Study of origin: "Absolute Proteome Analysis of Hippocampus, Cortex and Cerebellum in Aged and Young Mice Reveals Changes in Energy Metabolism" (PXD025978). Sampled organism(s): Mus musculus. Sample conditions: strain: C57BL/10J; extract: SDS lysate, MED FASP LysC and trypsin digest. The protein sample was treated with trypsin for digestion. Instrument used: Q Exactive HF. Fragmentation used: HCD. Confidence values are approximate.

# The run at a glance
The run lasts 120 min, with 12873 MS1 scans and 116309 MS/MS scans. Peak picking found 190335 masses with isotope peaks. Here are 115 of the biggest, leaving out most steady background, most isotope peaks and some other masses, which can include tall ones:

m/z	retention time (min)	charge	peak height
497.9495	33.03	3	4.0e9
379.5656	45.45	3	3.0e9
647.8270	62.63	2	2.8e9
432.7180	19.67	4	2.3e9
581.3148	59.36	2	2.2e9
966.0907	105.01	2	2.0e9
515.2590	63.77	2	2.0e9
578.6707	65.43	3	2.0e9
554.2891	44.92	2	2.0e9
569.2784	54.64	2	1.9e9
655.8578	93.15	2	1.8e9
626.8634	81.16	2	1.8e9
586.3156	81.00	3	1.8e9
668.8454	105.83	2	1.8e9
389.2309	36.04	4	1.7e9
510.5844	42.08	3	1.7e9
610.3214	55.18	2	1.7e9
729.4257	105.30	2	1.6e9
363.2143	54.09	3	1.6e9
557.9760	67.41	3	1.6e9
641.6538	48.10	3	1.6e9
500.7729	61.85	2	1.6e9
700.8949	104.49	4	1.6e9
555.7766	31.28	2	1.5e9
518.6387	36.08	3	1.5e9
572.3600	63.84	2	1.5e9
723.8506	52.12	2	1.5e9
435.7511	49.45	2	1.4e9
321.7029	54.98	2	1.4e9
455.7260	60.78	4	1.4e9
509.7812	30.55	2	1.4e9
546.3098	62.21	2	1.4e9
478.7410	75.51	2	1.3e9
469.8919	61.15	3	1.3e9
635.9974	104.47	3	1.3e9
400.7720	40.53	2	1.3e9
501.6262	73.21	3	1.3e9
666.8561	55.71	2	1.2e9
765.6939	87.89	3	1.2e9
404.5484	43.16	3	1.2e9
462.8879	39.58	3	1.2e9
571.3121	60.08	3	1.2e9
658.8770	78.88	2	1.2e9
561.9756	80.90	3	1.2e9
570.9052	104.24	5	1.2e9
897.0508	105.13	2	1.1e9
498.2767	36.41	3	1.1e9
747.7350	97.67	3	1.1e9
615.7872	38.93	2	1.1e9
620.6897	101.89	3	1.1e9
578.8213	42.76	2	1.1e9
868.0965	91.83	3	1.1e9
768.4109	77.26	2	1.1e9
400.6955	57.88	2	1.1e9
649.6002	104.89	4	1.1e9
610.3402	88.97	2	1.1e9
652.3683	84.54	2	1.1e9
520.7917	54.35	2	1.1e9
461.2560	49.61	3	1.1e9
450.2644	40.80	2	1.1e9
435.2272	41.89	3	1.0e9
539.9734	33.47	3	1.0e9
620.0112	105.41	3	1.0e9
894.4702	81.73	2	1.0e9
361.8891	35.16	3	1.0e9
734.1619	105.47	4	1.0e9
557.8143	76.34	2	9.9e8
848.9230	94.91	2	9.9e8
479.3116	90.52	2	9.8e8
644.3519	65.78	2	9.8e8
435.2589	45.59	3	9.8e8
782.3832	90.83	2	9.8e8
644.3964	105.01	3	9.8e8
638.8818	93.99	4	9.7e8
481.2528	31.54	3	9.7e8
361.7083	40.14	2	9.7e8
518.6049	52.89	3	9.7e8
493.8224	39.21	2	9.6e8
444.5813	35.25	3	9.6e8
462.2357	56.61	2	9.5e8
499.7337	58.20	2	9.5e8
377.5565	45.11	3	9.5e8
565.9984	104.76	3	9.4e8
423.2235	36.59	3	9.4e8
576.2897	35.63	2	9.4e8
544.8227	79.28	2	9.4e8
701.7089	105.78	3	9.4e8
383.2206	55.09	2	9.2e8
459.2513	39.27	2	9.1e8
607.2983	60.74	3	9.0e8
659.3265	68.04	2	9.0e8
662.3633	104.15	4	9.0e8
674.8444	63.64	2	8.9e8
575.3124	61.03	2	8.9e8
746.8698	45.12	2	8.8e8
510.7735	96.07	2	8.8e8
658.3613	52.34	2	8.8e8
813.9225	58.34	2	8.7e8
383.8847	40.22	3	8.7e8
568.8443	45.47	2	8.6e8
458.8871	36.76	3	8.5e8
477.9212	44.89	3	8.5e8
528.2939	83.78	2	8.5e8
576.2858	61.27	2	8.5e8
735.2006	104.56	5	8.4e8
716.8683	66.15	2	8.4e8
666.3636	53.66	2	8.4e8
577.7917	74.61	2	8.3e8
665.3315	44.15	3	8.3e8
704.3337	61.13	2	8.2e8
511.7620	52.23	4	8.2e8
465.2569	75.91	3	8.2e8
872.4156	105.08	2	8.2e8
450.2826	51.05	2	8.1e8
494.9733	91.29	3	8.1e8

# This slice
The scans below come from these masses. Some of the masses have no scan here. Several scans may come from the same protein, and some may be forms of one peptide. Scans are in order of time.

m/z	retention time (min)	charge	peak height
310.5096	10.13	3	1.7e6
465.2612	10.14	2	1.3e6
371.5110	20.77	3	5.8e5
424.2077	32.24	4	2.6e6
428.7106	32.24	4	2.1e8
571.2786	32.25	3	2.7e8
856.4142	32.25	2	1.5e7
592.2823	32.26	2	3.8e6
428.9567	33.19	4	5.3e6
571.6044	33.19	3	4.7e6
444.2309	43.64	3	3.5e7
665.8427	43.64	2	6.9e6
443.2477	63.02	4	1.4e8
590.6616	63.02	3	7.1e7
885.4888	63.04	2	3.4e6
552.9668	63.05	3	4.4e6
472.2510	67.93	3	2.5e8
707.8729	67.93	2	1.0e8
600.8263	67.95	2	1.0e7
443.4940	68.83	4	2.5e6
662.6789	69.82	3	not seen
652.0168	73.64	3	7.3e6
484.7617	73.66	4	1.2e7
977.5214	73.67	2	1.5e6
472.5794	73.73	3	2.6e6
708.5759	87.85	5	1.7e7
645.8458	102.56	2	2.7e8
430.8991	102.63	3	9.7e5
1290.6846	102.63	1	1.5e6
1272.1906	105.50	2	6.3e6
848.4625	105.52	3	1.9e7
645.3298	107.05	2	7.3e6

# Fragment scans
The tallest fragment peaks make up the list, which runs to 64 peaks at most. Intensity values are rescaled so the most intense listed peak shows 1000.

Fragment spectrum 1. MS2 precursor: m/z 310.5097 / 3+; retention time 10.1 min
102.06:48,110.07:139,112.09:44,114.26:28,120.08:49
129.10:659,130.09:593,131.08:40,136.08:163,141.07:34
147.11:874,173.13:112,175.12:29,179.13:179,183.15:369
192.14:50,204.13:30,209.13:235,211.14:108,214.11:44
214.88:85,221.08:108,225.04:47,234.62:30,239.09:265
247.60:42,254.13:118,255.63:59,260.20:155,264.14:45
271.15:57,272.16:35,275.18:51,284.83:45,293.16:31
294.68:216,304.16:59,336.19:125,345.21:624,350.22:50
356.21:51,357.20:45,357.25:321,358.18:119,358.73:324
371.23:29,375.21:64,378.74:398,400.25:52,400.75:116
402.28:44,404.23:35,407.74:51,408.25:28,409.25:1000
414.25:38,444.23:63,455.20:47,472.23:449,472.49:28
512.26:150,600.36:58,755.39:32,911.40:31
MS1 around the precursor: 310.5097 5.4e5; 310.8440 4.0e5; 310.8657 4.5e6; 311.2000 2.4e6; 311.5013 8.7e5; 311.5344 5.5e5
Assignments:
147.11	y1+ +K
260.20	y2+ +I
357.25	y3+ +P
179.13	y3++
271.15	b2+ +NR
358.18	b3+ +S
472.23	b4+ +N
129.10	y1-H2O+
130.09	y1-NH3+
254.13	b2-NH3+
455.20	b4-NH3+
444.23	a4+
112.09	imm. R-NH3
Peptide: NRSNTPIK
Reliability: very high, 99%
From: Glucose-6-phosphate isomerase (Gpi, P06745)

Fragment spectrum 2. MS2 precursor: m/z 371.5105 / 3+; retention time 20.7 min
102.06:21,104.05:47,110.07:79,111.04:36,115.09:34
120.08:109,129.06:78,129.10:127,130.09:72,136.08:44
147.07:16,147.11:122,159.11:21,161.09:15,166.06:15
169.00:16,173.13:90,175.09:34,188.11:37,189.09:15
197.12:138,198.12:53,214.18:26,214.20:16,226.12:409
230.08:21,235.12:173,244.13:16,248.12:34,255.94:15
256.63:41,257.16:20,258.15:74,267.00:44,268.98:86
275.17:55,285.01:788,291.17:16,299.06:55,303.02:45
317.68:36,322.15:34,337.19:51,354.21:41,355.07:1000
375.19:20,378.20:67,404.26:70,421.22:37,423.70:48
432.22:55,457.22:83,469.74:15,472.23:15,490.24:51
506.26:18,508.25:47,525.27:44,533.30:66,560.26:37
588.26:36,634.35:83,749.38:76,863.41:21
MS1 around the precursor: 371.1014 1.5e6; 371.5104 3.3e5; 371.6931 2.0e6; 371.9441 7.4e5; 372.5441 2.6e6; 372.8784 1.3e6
Assignments:
147.11	y1+ +K
291.17	y3+ +GS
378.20	y4+ +S
525.27	y5+ +F
457.22	b4+
588.26	b5+ +M
129.10	y1-H2O+
130.09	y1-NH3+
560.26	a5+
104.05	imm. M
120.08	imm. F
Peptide: ARDNMFSGSK
Reliability: high, 85%
Not ruled out: none of these (very low, 15%)
From: Glucose-6-phosphate isomerase (Gpi, P06745)

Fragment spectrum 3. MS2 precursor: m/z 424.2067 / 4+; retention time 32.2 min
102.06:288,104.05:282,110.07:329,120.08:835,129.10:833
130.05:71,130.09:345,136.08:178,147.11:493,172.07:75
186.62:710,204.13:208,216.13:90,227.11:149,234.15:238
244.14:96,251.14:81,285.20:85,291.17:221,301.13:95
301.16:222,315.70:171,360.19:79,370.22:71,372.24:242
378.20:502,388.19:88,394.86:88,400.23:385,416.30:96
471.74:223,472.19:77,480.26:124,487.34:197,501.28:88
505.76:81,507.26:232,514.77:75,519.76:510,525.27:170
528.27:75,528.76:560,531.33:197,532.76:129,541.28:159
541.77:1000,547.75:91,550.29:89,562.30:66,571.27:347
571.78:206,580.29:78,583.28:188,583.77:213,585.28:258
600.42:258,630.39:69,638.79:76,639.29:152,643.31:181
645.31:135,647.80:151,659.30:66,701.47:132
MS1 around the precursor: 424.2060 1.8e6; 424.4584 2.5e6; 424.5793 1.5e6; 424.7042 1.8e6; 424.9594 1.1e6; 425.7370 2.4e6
Assignments: no assignments
Peptide: no confident match

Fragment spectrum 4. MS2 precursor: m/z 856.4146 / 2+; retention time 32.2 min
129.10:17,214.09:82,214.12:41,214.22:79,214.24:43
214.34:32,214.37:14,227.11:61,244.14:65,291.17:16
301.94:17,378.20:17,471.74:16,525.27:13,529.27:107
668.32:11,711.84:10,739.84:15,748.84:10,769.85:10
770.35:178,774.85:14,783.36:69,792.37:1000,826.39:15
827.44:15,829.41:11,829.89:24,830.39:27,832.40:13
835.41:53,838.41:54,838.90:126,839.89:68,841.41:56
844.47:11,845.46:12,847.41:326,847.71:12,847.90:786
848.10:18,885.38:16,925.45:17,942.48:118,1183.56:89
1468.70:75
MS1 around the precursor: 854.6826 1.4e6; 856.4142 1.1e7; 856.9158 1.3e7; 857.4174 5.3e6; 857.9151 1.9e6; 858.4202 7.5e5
Against scan 2, the neutral mass is about 599.30 Da heavier. The peaks in common include that scan's y3+, y4+ and y5+.
Assignments:
291.17	y3+ +GSK
378.20	y4+ +S
525.27	y5+ +F
770.35	y7+ +NM
885.38	y8+ +D
1183.56	y11+ +AAR
244.14	b2+ +SR
529.27	b5+ +GVE
942.48	b9+
471.74	b9++
739.84	b14++
783.36	b15++ +S
129.10	y1-H2O+
227.11	b2-NH3+
925.45	b9-NH3+
774.85	b15-NH3++
847.41	p-H2O++
847.90	p-NH3++
Peptide: SRGVEAARDNMFSGSK
Reliability: very high, 99%
From: Glucose-6-phosphate isomerase (Gpi, P06745)

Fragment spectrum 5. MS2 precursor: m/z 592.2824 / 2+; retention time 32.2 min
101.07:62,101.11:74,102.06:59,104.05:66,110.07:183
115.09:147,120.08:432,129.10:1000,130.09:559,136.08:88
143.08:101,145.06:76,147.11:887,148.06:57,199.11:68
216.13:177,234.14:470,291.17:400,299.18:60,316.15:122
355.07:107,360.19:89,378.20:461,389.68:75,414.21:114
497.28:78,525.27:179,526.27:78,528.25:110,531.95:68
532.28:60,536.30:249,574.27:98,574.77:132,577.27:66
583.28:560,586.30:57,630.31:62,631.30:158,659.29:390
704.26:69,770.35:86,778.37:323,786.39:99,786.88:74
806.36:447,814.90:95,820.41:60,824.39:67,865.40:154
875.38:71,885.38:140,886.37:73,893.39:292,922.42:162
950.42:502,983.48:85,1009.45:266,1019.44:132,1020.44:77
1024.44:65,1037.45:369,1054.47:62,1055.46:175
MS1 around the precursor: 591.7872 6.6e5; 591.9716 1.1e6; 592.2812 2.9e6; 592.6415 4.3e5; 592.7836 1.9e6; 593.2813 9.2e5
Compared with scan 2, this peptide measures about 71.04 Da heavier. The peaks in common include that scan's y1+, y3+, y4+ and y5+. Shifted by that mass: scan 2's b4+ to 528.25 (b5+ here), b5+ to 659.29 (b6+ here).
Assignments:
147.11	y1+ +K
234.14	y2+ +S
291.17	y3+ +G
378.20	y4+ +S
525.27	y5+ +F
770.35	y7+ +NM
885.38	y8+ +D
143.08	b2+ +AA
299.18	b3+ +R
414.21	b4+ +D
528.25	b5+ +N
659.29	b6+ +M
806.36	b7+ +F
893.39	b8+ +S
950.42	b9+ +G
1037.45	b10+ +S
129.10	y1-H2O+
130.09	y1-NH3+
216.13	y2-H2O+
360.19	y4-H2O+
875.38	b8-H2O+
1019.44	b10-H2O+
115.09	a2+
631.30	a6+
778.37	a7+
865.40	a8+
922.42	a9+
1009.45	a10+
583.28	p-H2O++
145.06	internal-SG
101.11	imm. K
104.05	imm. M
120.08	imm. F
Peptide: AARDNMFSGSK
Reliability: very high, 99%
From: Glucose-6-phosphate isomerase (Gpi, P06745)

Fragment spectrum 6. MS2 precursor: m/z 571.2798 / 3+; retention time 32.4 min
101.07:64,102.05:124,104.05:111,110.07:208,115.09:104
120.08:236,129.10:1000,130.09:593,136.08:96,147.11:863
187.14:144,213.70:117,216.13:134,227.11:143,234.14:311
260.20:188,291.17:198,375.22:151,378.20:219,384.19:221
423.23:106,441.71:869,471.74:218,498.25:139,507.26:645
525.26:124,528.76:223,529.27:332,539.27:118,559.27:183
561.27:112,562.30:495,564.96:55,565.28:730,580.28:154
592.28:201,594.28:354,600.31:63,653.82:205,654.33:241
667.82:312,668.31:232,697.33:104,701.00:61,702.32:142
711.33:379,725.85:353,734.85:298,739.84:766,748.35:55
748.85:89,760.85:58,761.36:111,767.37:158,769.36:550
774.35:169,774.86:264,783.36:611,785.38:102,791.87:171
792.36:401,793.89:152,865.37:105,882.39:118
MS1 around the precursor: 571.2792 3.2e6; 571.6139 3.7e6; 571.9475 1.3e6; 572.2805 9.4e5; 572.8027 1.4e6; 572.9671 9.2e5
The same neutral mass as scan 4, at another charge and at about the same time. Recurring here: scan 4's b5+, b9++, b14++, b15++, y3+, y4+ and y5+.
Assignments:
147.11	y1+ +K
234.14	y2+ +S
291.17	y3+ +G
378.20	y4+ +S
525.26	y5+ +F
592.28	y11++
734.85	y14++ +GVE
529.27	b5+
600.31	b6+ +A
471.74	b9++ +ARD
528.76	b10++ +N
594.28	b11++ +M
667.82	b12++ +F
711.33	b13++ +S
739.84	b14++ +G
783.36	b15++ +S
129.10	y1-H2O+
130.09	y1-NH3+
216.13	y2-H2O+
507.26	y5-H2O+
697.33	y13-H2O++
725.85	y14-H2O++
227.11	b2-NH3+
654.33	b7-NH3+
702.32	b13-H2O++
565.28	p-H2O+++
102.05	imm. E
104.05	imm. M
120.08	imm. F
Peptide: SRGVEAARDNMFSGSK
Reliability: very high, 99%
From: Glucose-6-phosphate isomerase (Gpi, P06745)

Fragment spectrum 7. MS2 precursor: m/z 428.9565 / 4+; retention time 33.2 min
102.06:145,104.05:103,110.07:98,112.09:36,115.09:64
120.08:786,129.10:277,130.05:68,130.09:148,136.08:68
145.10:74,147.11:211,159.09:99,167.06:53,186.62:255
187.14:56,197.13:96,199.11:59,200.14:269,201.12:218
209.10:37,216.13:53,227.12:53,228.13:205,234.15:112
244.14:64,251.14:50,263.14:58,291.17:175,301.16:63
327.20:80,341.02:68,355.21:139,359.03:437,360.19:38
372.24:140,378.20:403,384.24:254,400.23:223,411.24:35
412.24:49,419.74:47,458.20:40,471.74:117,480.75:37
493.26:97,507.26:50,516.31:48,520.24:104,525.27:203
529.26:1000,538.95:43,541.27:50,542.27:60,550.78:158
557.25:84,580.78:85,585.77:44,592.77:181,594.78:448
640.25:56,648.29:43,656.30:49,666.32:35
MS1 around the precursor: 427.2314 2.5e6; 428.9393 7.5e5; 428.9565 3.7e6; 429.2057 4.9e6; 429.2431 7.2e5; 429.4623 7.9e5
Relative to scan 6, the neutral mass is about 0.98 Da heavier. The peaks in common include that scan's b9++, y1+, y2+, y3+, y4+ and y5+. Moved by the same mass, divided by the ion's charge: that scan's b10++ to 529.26, b11++ to 594.78, y11++ to 592.77.
Assignments:
147.11	y1+ +K
234.15	y2+ +S
291.17	y3+ +G
378.20	y4+ +S
525.27	y5+ +F
263.14	y5++
656.30	y6+ +M
557.25	y10++
592.77	y11++ +A
244.14	b2+ +SR
301.16	b3+ +G
400.23	b4+ +V
471.74	b9++
529.26	b10++ +N(+0.98)
594.78	b11++ +M
129.10	y1-H2O+
130.09	y1-NH3+
216.13	y2-H2O+
360.19	y4-H2O+
507.26	y5-H2O+
648.29	y12-H2O++
227.12	b2-NH3+
585.77	b11-H2O++
372.24	a4+
458.20	internal-ARDN(+0.98)
102.06	imm. E
104.05	imm. M
112.09	imm. R-NH3
120.08	imm. F
Peptide: SRGVEAARDN(+0.98)MFSGSK
Reliability: very high, 98%
From: Glucose-6-phosphate isomerase (Gpi, P06745)

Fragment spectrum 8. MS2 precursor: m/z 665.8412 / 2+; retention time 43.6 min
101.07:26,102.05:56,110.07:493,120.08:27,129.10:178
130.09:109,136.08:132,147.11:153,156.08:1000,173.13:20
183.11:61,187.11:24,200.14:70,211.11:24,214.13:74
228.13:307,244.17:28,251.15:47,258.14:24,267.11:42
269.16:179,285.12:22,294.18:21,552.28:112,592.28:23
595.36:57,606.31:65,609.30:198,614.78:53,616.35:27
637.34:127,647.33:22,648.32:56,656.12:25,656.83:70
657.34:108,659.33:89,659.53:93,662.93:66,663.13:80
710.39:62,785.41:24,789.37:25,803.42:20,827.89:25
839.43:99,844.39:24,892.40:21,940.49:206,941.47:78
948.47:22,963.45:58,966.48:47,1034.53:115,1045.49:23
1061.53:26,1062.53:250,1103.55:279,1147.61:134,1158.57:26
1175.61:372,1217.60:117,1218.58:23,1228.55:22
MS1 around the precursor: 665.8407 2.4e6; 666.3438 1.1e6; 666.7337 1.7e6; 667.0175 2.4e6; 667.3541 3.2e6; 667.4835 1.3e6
Assignments:
156.08	y1+ +H
269.16	y2+ +L
595.36	y5+ +RAV
710.39	y6+ +D
839.43	y7+ +E
940.49	y8+ +T
1103.55	y9+ +Y
552.28	y9++
1217.60	y10+ +N
609.30	y10++
228.13	b2+ +IN
892.40	b7+
963.45	b8+ +A
1062.53	b9+ +V
1175.61	b10+ +L
251.15	y2-H2O+
211.11	b2-NH3+
1045.49	b9-NH3+
1158.57	b10-NH3+
200.14	a2+
1034.53	a9+
1147.61	a10+
656.83	p-H2O++
657.34	p-NH3++
102.05	imm. E
110.07	imm. H
136.08	imm. Y
Peptide: INYTEDRAVLH
Reliability: very high, 99%
From: Glucose-6-phosphate isomerase (Gpi, P06745) (or a close relative)

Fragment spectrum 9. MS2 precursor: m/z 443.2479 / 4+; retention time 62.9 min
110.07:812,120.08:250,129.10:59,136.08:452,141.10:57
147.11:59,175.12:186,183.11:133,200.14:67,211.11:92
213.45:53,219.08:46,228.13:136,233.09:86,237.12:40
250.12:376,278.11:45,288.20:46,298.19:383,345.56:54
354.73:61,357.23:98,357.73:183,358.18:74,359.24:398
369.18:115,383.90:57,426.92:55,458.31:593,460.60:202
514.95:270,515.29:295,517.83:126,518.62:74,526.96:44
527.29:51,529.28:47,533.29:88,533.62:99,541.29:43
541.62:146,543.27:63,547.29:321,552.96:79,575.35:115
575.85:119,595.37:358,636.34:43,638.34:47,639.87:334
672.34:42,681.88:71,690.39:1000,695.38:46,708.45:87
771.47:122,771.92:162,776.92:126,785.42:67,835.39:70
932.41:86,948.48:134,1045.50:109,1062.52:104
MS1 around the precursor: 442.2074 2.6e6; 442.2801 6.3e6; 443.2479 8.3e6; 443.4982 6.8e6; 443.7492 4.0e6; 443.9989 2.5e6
Against scan 8, this peptide measures about 439.29 Da heavier. The peaks in common include that scan's b2+ and b9+. Shifted by that mass, divided by the ion's charge: scan 8's y1+ to 595.37 (y5+ here), y2+ to 708.45 (y6+ here), y9++ to 771.92 (y13++ here).
Assignments:
175.12	y1+ +R
288.20	y2+ +L
359.24	y3+ +A
458.31	y4+ +V
595.37	y5+ +H
298.19	y5++
708.45	y6+ +L
354.73	y6++
517.83	y9++ +RAV
345.56	y9+++
575.35	y10++ +D
383.90	y10+++
639.87	y11++ +E
426.92	y11+++
690.39	y12++ +T
460.60	y12+++
771.92	y13++ +Y
514.95	y13+++
552.96	y14+++ +N
228.13	b2+ +IN
1062.52	b9+
681.88	y12-NH3++
211.11	b2-NH3+
1045.50	b9-NH3+
200.14	a2+
250.12	internal-NY-CO
278.11	internal-NY
110.07	imm. H
136.08	imm. Y
515.29	y13+++ M+1
575.85	y10++ M+1
Peptide: INYTEDRAVLHVALR
Reliability: very high, 99%
From: Glucose-6-phosphate isomerase (Gpi, P06745) (or a close relative)

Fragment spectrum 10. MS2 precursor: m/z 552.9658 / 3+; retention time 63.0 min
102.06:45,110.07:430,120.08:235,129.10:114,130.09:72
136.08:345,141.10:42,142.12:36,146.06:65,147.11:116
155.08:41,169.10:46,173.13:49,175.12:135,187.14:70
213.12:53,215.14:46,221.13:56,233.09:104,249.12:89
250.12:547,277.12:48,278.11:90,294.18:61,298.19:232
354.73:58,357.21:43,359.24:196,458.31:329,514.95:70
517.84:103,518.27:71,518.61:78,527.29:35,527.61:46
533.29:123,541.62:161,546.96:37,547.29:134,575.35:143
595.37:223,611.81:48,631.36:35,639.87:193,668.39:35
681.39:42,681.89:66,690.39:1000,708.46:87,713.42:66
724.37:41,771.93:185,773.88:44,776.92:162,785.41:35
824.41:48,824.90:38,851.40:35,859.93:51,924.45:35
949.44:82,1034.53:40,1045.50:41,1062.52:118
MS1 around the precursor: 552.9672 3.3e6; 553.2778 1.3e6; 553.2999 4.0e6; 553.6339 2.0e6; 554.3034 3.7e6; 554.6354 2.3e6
Relative to scan 9, this peptide measures about 113.09 Da lighter. The two peak together, so the shorter may have broken off the longer in the ion source. Recurring here: that scan's y6+, y6++, y9++, y10++, y11++, y12++, y13++ and y13+++. Moved by the same mass: that scan's b9+ to 949.44 (b8+ here).
Assignments:
175.12	y1+ +R
359.24	y3+ +AL
458.31	y4+ +V
595.37	y5+ +H
298.19	y5++
708.46	y6+ +L
354.73	y6++
517.84	y9++ +RAV
575.35	y10++ +D
639.87	y11++ +E
690.39	y12++ +T
771.93	y13++ +Y
514.95	y13+++
278.11	b2+ +NY
949.44	b8+
1062.52	b9+ +L
681.39	y12-H2O++
1045.50	b9-NH3+
250.12	a2+
1034.53	a9+
546.96	p-H2O+++
547.29	p-NH3+++
102.06	imm. E
110.07	imm. H
136.08	imm. Y
681.89	y12-H2O++ M+1
Peptide: NYTEDRAVLHVALR
Reliability: very high, 99%
From: Glucose-6-phosphate isomerase (Gpi, P06745) (or a close relative)

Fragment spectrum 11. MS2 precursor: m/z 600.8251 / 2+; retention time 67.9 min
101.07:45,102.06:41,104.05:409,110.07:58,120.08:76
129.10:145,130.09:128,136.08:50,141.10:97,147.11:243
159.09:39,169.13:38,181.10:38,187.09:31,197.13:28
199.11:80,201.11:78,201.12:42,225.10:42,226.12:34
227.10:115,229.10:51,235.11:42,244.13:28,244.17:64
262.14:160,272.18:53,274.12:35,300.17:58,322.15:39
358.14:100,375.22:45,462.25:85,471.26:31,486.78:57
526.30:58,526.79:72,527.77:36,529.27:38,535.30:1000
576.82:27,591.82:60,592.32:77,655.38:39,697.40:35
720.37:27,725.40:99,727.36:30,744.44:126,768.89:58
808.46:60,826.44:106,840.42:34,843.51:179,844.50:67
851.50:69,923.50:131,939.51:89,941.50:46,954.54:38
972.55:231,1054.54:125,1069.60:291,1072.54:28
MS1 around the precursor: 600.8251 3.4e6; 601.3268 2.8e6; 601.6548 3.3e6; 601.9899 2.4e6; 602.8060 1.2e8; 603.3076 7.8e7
Assignments:
147.11	y1+ +K
262.14	y2+ +D
375.22	y3+ +L
744.44	y6+ +NRV
843.51	y7+ +V
972.55	y8+ +E
486.78	y8++
1069.60	y9+ +P
535.30	y9++
229.10	b2+ +MP
358.14	b3+ +E
727.36	b6+ +VNR
939.51	b8+ +VL
1054.54	b9+ +D
527.77	b9++
129.10	y1-H2O+
130.09	y1-NH3+
244.13	y2-H2O+
954.54	y8-H2O+
526.30	y9-H2O++
526.79	y9-NH3++
201.11	a2+
591.82	p-H2O++
592.32	p-NH3++
199.11	internal-PE-CO
227.10	internal-PE
102.06	imm. E
104.05	imm. M
Peptide: MPEVNRVLDK
Reliability: very high, 99%
From: Glucose-6-phosphate isomerase (Gpi, P06745)

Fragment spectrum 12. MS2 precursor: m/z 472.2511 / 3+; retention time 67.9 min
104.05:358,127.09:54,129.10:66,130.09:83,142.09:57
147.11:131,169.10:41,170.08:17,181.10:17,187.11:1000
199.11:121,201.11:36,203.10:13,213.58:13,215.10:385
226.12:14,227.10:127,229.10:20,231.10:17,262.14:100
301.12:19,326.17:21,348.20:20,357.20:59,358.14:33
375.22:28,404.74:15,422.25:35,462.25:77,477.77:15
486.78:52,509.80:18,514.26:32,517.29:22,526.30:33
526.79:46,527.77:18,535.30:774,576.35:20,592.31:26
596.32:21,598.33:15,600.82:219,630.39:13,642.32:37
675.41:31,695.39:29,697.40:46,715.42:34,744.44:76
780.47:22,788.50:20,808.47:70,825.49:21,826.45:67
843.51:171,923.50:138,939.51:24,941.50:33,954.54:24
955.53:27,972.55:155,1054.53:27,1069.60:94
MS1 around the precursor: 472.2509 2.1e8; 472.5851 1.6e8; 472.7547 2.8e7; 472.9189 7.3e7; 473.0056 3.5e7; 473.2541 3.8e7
Compared with scan 11, this peptide measures about 214.10 Da heavier. The two peak together, so the shorter may have broken off the longer in the ion source. Recurring here: scan 11's y2+, y3+, y6+, y7+, y8+, y8++, y9+ and y9++.
Assignments:
147.11	y1+ +K
262.14	y2+ +D
375.22	y3+ +L
630.39	y5+ +RV
744.44	y6+ +N
843.51	y7+ +V
422.25	y7++
972.55	y8+ +E
486.78	y8++
1069.60	y9+ +P
535.30	y9++
357.20	y9+++
600.82	y10++ +M
215.10	b2+ +DV
129.10	y1-H2O+
130.09	y1-NH3+
825.49	y7-H2O+
954.54	y8-H2O+
477.77	y8-H2O++
526.30	y9-H2O++
526.79	y9-NH3++
592.31	y10-NH3++
187.11	a2+
199.11	internal-PE-CO
201.11	internal-MP-CO
227.10	internal-PE
229.10	internal-MP
326.17	internal-PEV
358.14	internal-MPE
596.32	internal-PEVNR
104.05	imm. M
Peptide: DVMPEVNRVLDK
Reliability: very high, 99%
From: Glucose-6-phosphate isomerase (Gpi, P06745)
Probably co-isolated: ERLDQPMTEIVSRVSK (4+), giving b4+ 514.26, y5+ 576.35, b5+ 642.32, y6+ 675.41, y7+ 788.50

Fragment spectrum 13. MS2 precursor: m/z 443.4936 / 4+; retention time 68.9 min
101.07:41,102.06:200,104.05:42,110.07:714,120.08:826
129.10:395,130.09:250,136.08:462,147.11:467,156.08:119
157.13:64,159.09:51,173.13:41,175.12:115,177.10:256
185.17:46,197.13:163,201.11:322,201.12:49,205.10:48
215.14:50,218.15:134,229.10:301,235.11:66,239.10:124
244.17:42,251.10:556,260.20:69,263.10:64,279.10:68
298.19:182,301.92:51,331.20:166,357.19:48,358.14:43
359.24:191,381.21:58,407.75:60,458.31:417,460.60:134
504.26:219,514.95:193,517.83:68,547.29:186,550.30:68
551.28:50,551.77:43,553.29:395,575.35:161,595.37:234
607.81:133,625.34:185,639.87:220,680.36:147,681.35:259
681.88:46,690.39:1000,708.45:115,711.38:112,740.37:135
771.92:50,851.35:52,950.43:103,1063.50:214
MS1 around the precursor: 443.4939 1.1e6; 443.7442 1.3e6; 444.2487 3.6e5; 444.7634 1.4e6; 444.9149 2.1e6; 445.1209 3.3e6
Against scan 9, the neutral mass is about 0.98 Da heavier. Recurring here: that scan's y6+, y9++, y10++, y11++, y12++, y12+++, y13++ and y13+++. Moved by the same mass, divided by the ion's charge: scan 9's b9+ to 1063.50, y14+++ to 553.29.
Assignments:
175.12	y1+ +R
359.24	y3+ +AL
458.31	y4+ +V
595.37	y5+ +H
298.19	y5++
708.45	y6+ +L
517.83	y9++ +RAV
575.35	y10++ +D
639.87	y11++ +E
690.39	y12++ +T
460.60	y12+++
771.92	y13++ +Y
514.95	y13+++
553.29	y14+++ +N(+0.98)
1063.50	b9+
681.88	y12-NH3++
201.12	a2+
251.10	internal-N(+0.98)Y-CO
279.10	internal-N(+0.98)Y
102.06	imm. E
110.07	imm. H
136.08	imm. Y
Peptide: IN(+0.98)YTEDRAVLHVALR
Reliability: very high, 98%
From: Glucose-6-phosphate isomerase (Gpi, P06745) (or a close relative)

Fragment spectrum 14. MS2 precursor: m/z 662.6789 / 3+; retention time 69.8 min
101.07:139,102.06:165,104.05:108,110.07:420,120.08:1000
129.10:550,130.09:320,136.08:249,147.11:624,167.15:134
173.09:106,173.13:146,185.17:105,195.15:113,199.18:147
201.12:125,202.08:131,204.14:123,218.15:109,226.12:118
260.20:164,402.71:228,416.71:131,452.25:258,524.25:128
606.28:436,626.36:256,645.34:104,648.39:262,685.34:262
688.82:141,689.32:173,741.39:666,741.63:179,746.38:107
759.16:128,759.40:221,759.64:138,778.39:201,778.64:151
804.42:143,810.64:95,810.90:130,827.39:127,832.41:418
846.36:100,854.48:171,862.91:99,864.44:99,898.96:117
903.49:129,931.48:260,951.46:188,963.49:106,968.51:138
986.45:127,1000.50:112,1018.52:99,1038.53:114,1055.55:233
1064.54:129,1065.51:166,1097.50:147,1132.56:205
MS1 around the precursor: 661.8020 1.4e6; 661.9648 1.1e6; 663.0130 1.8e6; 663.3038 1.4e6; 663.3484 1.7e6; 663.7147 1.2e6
Assignments:
147.11	y1+ +K
218.15	y2+ +A
626.36	y6+
741.39	y7+ +D
854.48	y8+ +I
968.51	y9+ +N
1055.55	y10+ +S
685.34	b6+
832.41	b7+ +F
416.71	b7++
931.48	b8+ +V
1018.52	b9+ +S
1132.56	b10+ +N
129.10	y1-H2O+
130.09	y1-NH3+
201.12	y2-NH3+
1038.53	y10-NH3+
1000.50	b9-H2O+
804.42	a7+
202.08	internal-SN
110.07	imm. H
120.08	imm. F
Peptide: GGPRVW(+31.99)FVSNIDGTHIAK
Reliability: moderate, 80%
Not ruled out: none of these (very low, 20%)
From: Glucose-6-phosphate isomerase (Gpi, P06745), if the peptide is right

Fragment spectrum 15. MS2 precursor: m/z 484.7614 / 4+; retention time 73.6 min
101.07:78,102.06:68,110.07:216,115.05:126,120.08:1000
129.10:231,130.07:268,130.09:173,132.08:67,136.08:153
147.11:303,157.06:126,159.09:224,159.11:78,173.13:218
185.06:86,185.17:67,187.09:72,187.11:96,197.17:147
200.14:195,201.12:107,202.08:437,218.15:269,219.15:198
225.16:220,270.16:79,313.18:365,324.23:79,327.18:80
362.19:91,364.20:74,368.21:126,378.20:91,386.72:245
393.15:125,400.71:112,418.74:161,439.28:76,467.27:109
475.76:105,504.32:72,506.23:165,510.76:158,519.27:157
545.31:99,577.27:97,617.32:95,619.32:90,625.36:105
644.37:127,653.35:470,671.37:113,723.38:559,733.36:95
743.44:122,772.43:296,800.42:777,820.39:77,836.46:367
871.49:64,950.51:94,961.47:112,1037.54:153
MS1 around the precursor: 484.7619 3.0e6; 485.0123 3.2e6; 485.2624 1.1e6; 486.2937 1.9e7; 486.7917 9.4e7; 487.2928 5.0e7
Assignments:
147.11	y1+ +K
218.15	y2+ +A
723.38	y7+
362.19	y7++
836.46	y8+ +I
418.74	y8++
950.51	y9+ +N
475.76	y9++
1037.54	y10+ +S
519.27	y10++
115.05	b2+ +GG
368.21	b4+ +PR
467.27	b5+ +V
653.35	b6+ +W
327.18	b6++
800.42	b7+ +F
400.71	b7++
129.10	y1-H2O+
130.09	y1-NH3+
200.14	y2-H2O+
201.12	y2-NH3+
510.76	y10-NH3++
439.28	a5+
625.36	a6+
772.43	a7+
159.11	internal-VS-CO
187.11	internal-VS
202.08	internal-SN
393.15	internal-D(-18.01)GTH
110.07	imm. H
120.08	imm. F
159.09	imm. W
Peptide: GGPRVWFVSNID(-18.01)GTHIAK
Reliability: low, 50%
Not ruled out: GGPRVWFVSNIDGT(-18.01)HIAK (very low, 35%); none of these (very low, 15%)
Same sequence; the site is what is uncertain.
From: Glucose-6-phosphate isomerase (Gpi, P06745)

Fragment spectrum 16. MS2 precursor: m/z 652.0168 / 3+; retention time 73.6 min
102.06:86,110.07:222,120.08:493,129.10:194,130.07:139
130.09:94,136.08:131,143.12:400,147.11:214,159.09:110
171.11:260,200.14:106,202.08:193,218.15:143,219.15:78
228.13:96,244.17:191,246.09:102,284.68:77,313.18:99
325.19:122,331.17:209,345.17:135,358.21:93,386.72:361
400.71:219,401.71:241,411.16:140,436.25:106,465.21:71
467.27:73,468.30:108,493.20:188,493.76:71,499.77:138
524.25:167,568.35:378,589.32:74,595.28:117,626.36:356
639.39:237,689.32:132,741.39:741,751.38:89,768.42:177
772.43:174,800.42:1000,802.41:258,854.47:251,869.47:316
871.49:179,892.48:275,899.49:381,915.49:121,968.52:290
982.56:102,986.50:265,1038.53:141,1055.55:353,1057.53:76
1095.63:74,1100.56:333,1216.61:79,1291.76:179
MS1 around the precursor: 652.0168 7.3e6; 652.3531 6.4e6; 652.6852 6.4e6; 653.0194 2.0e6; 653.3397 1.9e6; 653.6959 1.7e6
Assignments:
147.11	y1+ +K
218.15	y2+ +A
468.30	y4+ +HI
626.36	y6+ +GT
741.39	y7+ +D
854.47	y8+ +I
968.52	y9+ +N
1055.55	y10+ +S
467.27	b5+
800.42	b7+ +WF
400.71	b7++
899.49	b8+ +V
1100.56	b10+ +SN
129.10	y1-H2O+
130.09	y1-NH3+
200.14	y2-H2O+
1038.53	y10-NH3+
772.43	a7+
871.49	a8+
202.08	internal-SN
228.13	internal-NI
411.16	internal-DGTH
589.32	internal-RVWF
110.07	imm. H
120.08	imm. F
159.09	imm. W
Peptide: GGPRVWFVSNIDGTHIAK
Reliability: very high, 99%
From: Glucose-6-phosphate isomerase (Gpi, P06745)

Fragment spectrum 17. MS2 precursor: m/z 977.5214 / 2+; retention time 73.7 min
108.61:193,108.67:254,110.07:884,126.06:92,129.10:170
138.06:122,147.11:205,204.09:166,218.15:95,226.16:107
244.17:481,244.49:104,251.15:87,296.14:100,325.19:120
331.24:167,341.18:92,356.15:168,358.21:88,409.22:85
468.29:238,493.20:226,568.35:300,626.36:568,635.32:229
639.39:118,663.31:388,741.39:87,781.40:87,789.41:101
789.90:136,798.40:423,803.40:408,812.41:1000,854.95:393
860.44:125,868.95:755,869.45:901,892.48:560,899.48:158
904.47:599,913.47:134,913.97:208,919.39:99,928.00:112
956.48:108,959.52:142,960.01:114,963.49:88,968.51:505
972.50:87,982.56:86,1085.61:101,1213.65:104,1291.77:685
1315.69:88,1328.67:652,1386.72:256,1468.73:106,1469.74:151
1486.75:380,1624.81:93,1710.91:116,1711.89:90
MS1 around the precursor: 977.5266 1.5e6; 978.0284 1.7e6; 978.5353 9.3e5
Same neutral mass as scan 16, in a different charge state and at about the same time. Shared peaks include scan 16's b8+, y1+, y2+, y4+, y6+, y7+ and y9+.
Assignments:
147.11	y1+ +K
218.15	y2+ +A
331.24	y3+ +I
468.29	y4+ +H
626.36	y6+ +GT
741.39	y7+ +D
968.51	y9+ +NI
899.48	b8+
1213.65	b11+ +SNI
1328.67	b12+ +D
1486.75	b14+ +GT
812.41	b15++ +H
868.95	b16++ +I
904.47	b17++ +A
129.10	y1-H2O+
1468.73	b14-H2O+
803.40	b15-H2O++
860.44	b16-NH3++
251.15	internal-HI
296.14	internal-GTH
409.22	internal-GTHI
110.07	imm. H
869.45	b16++ M+1
Peptide: GGPRVWFVSNIDGTHIAK
Reliability: high, 90%
From: Glucose-6-phosphate isomerase (Gpi, P06745)

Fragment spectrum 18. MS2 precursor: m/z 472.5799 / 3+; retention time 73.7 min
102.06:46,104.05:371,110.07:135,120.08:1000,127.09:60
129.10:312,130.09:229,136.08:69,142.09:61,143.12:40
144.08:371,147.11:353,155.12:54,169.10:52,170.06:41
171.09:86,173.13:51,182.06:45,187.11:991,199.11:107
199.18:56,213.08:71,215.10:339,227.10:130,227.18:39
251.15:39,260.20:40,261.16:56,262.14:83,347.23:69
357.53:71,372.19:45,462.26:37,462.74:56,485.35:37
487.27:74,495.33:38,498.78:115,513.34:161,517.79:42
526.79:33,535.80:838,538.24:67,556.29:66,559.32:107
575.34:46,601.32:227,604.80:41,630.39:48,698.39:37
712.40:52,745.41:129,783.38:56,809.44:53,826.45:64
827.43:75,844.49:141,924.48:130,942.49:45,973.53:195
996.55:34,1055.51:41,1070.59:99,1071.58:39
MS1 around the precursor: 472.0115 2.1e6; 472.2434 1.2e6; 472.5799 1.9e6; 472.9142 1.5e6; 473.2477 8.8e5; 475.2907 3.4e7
Relative to scan 12, the neutral mass is about 0.99 Da heavier. Recurring here: that scan's b2+, y1+, y2+ and y5+. Moved by the same mass, divided by the ion's charge: that scan's y7+ to 844.49, y8+ to 973.53, y8++ to 487.27, y9+ to 1070.59, y9++ to 535.80.
Assignments:
147.11	y1+ +K
262.14	y2+ +D
630.39	y5+ +RVL
844.49	y7+ +VN(+0.98)
973.53	y8+ +E
487.27	y8++
1070.59	y9+ +P
535.80	y9++
357.53	y9+++
601.32	y10++ +M
215.10	b2+ +DV
129.10	y1-H2O+
130.09	y1-NH3+
526.79	y9-H2O++
187.11	a2+
199.11	internal-PE-CO
227.10	internal-PE
102.06	imm. E
104.05	imm. M
Peptide: DVMPEVN(+0.98)RVLDK
Reliability: very high, 98%
From: Glucose-6-phosphate isomerase (Gpi, P06745)

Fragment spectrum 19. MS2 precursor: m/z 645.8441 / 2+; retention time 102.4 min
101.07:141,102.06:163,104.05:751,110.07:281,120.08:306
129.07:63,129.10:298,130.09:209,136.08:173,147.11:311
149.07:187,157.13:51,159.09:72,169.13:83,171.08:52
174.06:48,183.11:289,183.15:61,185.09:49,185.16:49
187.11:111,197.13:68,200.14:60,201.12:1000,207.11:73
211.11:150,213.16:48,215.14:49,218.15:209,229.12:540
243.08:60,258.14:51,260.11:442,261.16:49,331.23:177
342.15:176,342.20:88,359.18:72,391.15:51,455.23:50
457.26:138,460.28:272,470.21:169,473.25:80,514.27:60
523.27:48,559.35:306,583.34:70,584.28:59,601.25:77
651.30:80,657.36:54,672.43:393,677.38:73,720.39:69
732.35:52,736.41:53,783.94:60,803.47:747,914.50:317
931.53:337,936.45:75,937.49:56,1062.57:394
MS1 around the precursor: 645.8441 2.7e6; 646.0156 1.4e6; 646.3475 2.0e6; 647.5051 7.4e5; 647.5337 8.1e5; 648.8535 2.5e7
Assignments:
147.11	y1+ +K
218.15	y2+ +A
331.23	y3+ +L
460.28	y4+ +E
559.35	y5+ +V
672.43	y6+ +L
803.47	y7+ +M
931.53	y8+ +Q
1062.57	y9+ +M
229.12	b2+ +EV
732.35	b6+
129.10	y1-H2O+
130.09	y1-NH3+
200.14	y2-H2O+
914.50	y8-NH3+
457.26	y8-H2O++
523.27	y9-NH3++
211.11	b2-H2O+
342.15	b3-H2O+
470.21	b4-H2O+
601.25	b5-H2O+
102.06	a1+
201.12	a2+
185.16	internal-LV-CO
213.16	internal-LV
260.11	internal-MQ
342.20	internal-LVE
359.18	internal-VMQ
391.15	internal-MQM
473.25	internal-MLVE
101.07	imm. Q
104.05	imm. M
Peptide: EVMQMLVELAK
Reliability: very high, 99%
From: Glucose-6-phosphate isomerase (Gpi, P06745)

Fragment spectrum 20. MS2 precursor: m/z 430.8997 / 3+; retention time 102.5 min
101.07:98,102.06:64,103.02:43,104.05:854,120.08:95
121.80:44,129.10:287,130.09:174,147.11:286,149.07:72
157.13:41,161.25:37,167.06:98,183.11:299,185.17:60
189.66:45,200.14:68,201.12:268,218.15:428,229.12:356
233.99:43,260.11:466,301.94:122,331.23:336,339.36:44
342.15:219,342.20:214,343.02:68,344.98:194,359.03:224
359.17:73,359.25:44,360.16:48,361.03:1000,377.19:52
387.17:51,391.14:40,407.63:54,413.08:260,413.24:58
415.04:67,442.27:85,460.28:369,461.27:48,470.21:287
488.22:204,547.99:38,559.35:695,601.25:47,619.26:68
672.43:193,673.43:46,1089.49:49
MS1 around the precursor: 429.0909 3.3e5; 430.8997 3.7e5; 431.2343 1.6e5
Same neutral mass as scan 19, at another charge and at about the same time. The peaks in common include scan 19's b2+, y1+, y2+, y3+, y4+, y5+ and y6+.
Assignments:
147.11	y1+ +K
218.15	y2+ +A
331.23	y3+ +L
460.28	y4+ +E
559.35	y5+ +V
672.43	y6+ +L
229.12	b2+ +EV
360.16	b3+ +M
488.22	b4+ +Q
619.26	b5+ +M
129.10	y1-H2O+
130.09	y1-NH3+
200.14	y2-H2O+
442.27	y4-H2O+
342.15	b3-H2O+
470.21	b4-H2O+
601.25	b5-H2O+
102.06	a1+
201.12	a2+
260.11	internal-MQ
342.20	internal-LVE
359.17	internal-VMQ
413.24	internal-VELA
101.07	imm. Q
104.05	imm. M
Peptide: EVMQMLVELAK
Reliability: very high, 99%
From: Glucose-6-phosphate isomerase (Gpi, P06745)

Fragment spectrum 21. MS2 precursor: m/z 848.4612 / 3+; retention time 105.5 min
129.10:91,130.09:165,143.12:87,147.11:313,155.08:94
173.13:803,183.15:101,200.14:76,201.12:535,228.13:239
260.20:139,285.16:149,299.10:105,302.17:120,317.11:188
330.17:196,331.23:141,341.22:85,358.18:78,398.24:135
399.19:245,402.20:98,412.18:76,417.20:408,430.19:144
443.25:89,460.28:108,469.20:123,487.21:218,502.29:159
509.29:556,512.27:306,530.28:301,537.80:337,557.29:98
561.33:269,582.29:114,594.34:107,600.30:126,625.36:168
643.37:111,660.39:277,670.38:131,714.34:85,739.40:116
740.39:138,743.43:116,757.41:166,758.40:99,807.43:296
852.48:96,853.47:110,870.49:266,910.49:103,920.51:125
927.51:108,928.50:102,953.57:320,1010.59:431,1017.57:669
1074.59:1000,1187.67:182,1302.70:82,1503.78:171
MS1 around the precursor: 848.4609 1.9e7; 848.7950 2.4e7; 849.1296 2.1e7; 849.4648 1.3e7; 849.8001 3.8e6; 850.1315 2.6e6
Assignments:
147.11	y1+ +K
260.20	y2+ +L
331.23	y3+ +A
460.28	y4+ +E
561.33	y5+ +T
660.39	y6+ +V
807.43	y7+ +M(+15.99)
920.51	y8+ +L
1017.57	y9+ +P
509.29	y9++
1074.59	y10+ +G
537.80	y10++
1187.67	y11+ +L
594.34	y11++
1302.70	y12+ +D
1503.78	y15+ +GGS
201.12	b2+ +SI
302.17	b3+ +T
417.20	b4+ +D
530.28	b5+ +I
643.37	b6+ +I
757.41	b7+ +N
870.49	b8+ +I
927.51	b9+ +G
129.10	y1-H2O+
130.09	y1-NH3+
443.25	y4-NH3+
743.43	y7-CH4SO+
953.57	y9-CH4SO+
1010.59	y10-CH4SO+
399.19	b4-H2O+
512.27	b5-H2O+
625.36	b6-H2O+
739.40	b7-H2O+
740.39	b7-NH3+
852.48	b8-H2O+
853.47	b8-NH3+
910.49	b9-NH3+
173.13	a2+
502.29	a5+
155.08	internal-GP
200.14	internal-IN-CO
228.13	internal-IN
285.16	internal-NIG
317.11	internal-GGSD
330.17	internal-ITD
341.22	internal-IIN
358.18	internal-PLM(+15.99)
398.24	internal-INIG
Peptide: SITDIINIGIGGSDLGPLM(+15.99)VTEALK
Reliability: very high, 99%
From: Glucose-6-phosphate isomerase (Gpi, P06745)

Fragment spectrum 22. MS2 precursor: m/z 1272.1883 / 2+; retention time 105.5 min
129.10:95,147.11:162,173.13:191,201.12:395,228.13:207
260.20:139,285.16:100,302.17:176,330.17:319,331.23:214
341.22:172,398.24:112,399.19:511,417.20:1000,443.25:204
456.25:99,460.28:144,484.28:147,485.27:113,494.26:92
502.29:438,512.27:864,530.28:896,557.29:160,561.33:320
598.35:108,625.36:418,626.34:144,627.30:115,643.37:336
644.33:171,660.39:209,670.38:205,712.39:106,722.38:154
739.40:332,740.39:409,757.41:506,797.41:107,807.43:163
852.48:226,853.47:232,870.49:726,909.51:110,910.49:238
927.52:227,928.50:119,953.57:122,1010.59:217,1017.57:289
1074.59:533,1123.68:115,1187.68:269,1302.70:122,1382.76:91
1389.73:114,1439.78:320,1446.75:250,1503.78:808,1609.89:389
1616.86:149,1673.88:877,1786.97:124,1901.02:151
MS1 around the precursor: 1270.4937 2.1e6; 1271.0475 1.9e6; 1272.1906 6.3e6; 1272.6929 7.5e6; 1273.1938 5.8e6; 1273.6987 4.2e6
Same neutral mass as scan 21, in a different charge state and at about the same time. The peaks in common include that scan's y5+, y6+, y7+, y9+, y10+, y11+, y12+ and y15+.
Assignments:
147.11	y1+ +K
260.20	y2+ +L
331.23	y3+ +A
460.28	y4+ +E
561.33	y5+ +T
660.39	y6+ +V
807.43	y7+ +M(+15.99)
1017.57	y9+ +PL
1074.59	y10+ +G
1187.68	y11+ +L
1302.70	y12+ +D
1389.73	y13+ +S
1446.75	y14+ +G
1503.78	y15+ +G
1616.86	y16+ +I
1673.88	y17+ +G
1786.97	y18+ +I
1901.02	y19+ +N
201.12	b2+ +SI
302.17	b3+ +T
417.20	b4+ +D
530.28	b5+ +I
643.37	b6+ +I
757.41	b7+ +N
870.49	b8+ +I
927.52	b9+ +G
129.10	y1-H2O+
443.25	y4-NH3+
953.57	y9-CH4SO+
1010.59	y10-CH4SO+
1123.68	y11-CH4SO+
1382.76	y14-CH4SO+
1439.78	y15-CH4SO+
1609.89	y17-CH4SO+
399.19	b4-H2O+
512.27	b5-H2O+
625.36	b6-H2O+
739.40	b7-H2O+
740.39	b7-NH3+
852.48	b8-H2O+
853.47	b8-NH3+
909.51	b9-H2O+
910.49	b9-NH3+
173.13	a2+
502.29	a5+
228.13	internal-IN
285.16	internal-NIG
330.17	internal-ITD
341.22	internal-IIN
398.24	internal-INIG
456.25	internal-DIIN
Peptide: SITDIINIGIGGSDLGPLM(+15.99)VTEALK
Reliability: very high, 99%
From: Glucose-6-phosphate isomerase (Gpi, P06745)

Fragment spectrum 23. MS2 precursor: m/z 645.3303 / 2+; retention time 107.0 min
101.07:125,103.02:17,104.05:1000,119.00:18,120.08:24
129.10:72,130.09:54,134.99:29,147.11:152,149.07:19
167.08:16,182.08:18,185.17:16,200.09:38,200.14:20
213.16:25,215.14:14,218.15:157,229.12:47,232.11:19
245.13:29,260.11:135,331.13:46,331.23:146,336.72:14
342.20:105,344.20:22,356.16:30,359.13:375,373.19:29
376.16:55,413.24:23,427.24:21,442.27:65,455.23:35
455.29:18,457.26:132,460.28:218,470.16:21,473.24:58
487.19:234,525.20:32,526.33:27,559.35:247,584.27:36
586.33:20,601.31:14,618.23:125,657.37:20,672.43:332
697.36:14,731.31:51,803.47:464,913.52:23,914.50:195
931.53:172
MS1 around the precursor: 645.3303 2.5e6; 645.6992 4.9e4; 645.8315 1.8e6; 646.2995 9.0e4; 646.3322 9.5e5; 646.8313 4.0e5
Against scan 19, this peptide measures about 1.03 Da lighter. Shared peaks include that scan's b2+, y1+, y2+, y3+, y4+, y5+, y6+ and y7+. Moved by the same mass: scan 19's b6+ to 731.31.
Assignments:
147.11	y1+ +K
218.15	y2+ +A
331.23	y3+ +L
460.28	y4+ +E
559.35	y5+ +V
672.43	y6+ +L
336.72	y6++
803.47	y7+ +M
914.50	y8+ +Q(-17.03)
229.12	b2+ +EV
376.16	b3+ +M(+15.99)
487.19	b4+ +Q(-17.03)
618.23	b5+ +M
731.31	b6+ +L
129.10	y1-H2O+
130.09	y1-NH3+
200.14	y2-H2O+
442.27	y4-H2O+
470.16	b4-NH3+
185.17	internal-LV-CO
213.16	internal-LV
245.13	internal-ML
342.20	internal-LVE
344.20	internal-MLV
356.16	internal-Q(-17.03)ML
413.24	internal-VELA
455.29	internal-LVEL
473.24	internal-MLVE
104.05	imm. M
Peptide: EVM(+15.99)Q(-17.03)MLVELAK
Reliability: moderate, 70%
Not ruled out: none of these (very low, 30%)
From: Glucose-6-phosphate isomerase (Gpi, P06745), if the peptide is right

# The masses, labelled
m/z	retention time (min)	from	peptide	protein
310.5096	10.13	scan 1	NRSNTPIK	Gpi
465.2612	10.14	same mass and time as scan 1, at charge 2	NRSNTPIK	Gpi
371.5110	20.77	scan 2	ARDNMFSGSK	Gpi
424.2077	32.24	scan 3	unknown	-
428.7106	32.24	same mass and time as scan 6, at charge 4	SRGVEAARDNMFSGSK	Gpi
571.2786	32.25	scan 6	SRGVEAARDNMFSGSK	Gpi
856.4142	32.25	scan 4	SRGVEAARDNMFSGSK	Gpi
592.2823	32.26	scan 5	AARDNMFSGSK	Gpi
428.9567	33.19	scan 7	SRGVEAARDN(+0.98)MFSGSK	Gpi
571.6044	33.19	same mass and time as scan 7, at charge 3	SRGVEAARDN(+0.98)MFSGSK	Gpi
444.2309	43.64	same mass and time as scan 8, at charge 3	INYTEDRAVLH	Gpi (or a close relative)
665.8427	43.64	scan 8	INYTEDRAVLH	Gpi (or a close relative)
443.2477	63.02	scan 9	INYTEDRAVLHVALR	Gpi (or a close relative)
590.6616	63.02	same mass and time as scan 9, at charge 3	INYTEDRAVLHVALR	Gpi (or a close relative)
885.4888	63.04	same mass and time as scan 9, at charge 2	INYTEDRAVLHVALR	Gpi (or a close relative)
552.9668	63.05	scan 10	NYTEDRAVLHVALR	Gpi (or a close relative)
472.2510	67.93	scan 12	DVMPEVNRVLDK	Gpi
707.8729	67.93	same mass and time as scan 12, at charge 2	DVMPEVNRVLDK	Gpi
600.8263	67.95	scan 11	MPEVNRVLDK	Gpi
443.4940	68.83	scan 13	IN(+0.98)YTEDRAVLHVALR	Gpi (or a close relative)
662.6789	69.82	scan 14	GGPRVW(+31.99)FVSNIDGTHIAK (uncertain)	Gpi, if the peptide is right
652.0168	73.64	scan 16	GGPRVWFVSNIDGTHIAK	Gpi
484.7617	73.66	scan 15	GGPRVWFVSNID(-18.01)GTHIAK (site uncertain)	Gpi
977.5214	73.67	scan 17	GGPRVWFVSNIDGTHIAK	Gpi
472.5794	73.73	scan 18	DVMPEVN(+0.98)RVLDK	Gpi
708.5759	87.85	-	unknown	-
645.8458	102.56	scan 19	EVMQMLVELAK	Gpi
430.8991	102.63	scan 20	EVMQMLVELAK	Gpi
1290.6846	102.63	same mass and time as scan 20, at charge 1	EVMQMLVELAK	Gpi
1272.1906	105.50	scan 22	SITDIINIGIGGSDLGPLM(+15.99)VTEALK	Gpi
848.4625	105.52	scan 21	SITDIINIGIGGSDLGPLM(+15.99)VTEALK	Gpi
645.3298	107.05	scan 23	EVM(+15.99)Q(-17.03)MLVELAK (uncertain)	Gpi, if the peptide is right

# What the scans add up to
- Scans 1, 2, 4, 5, 6, 7, 8, 9, 10, 11, 12, 13, 15, 16, 17, 18, 19, 20, 21 and 22: 12 peptides of Glucose-6-phosphate isomerase (Gpi, P06745). These scans cover residues 63-112, 117-128, 148-172 and 177-194 of its 558 residues. 3 of the peptides could also come from a close relative. Scans 14 and 23 may belong here too.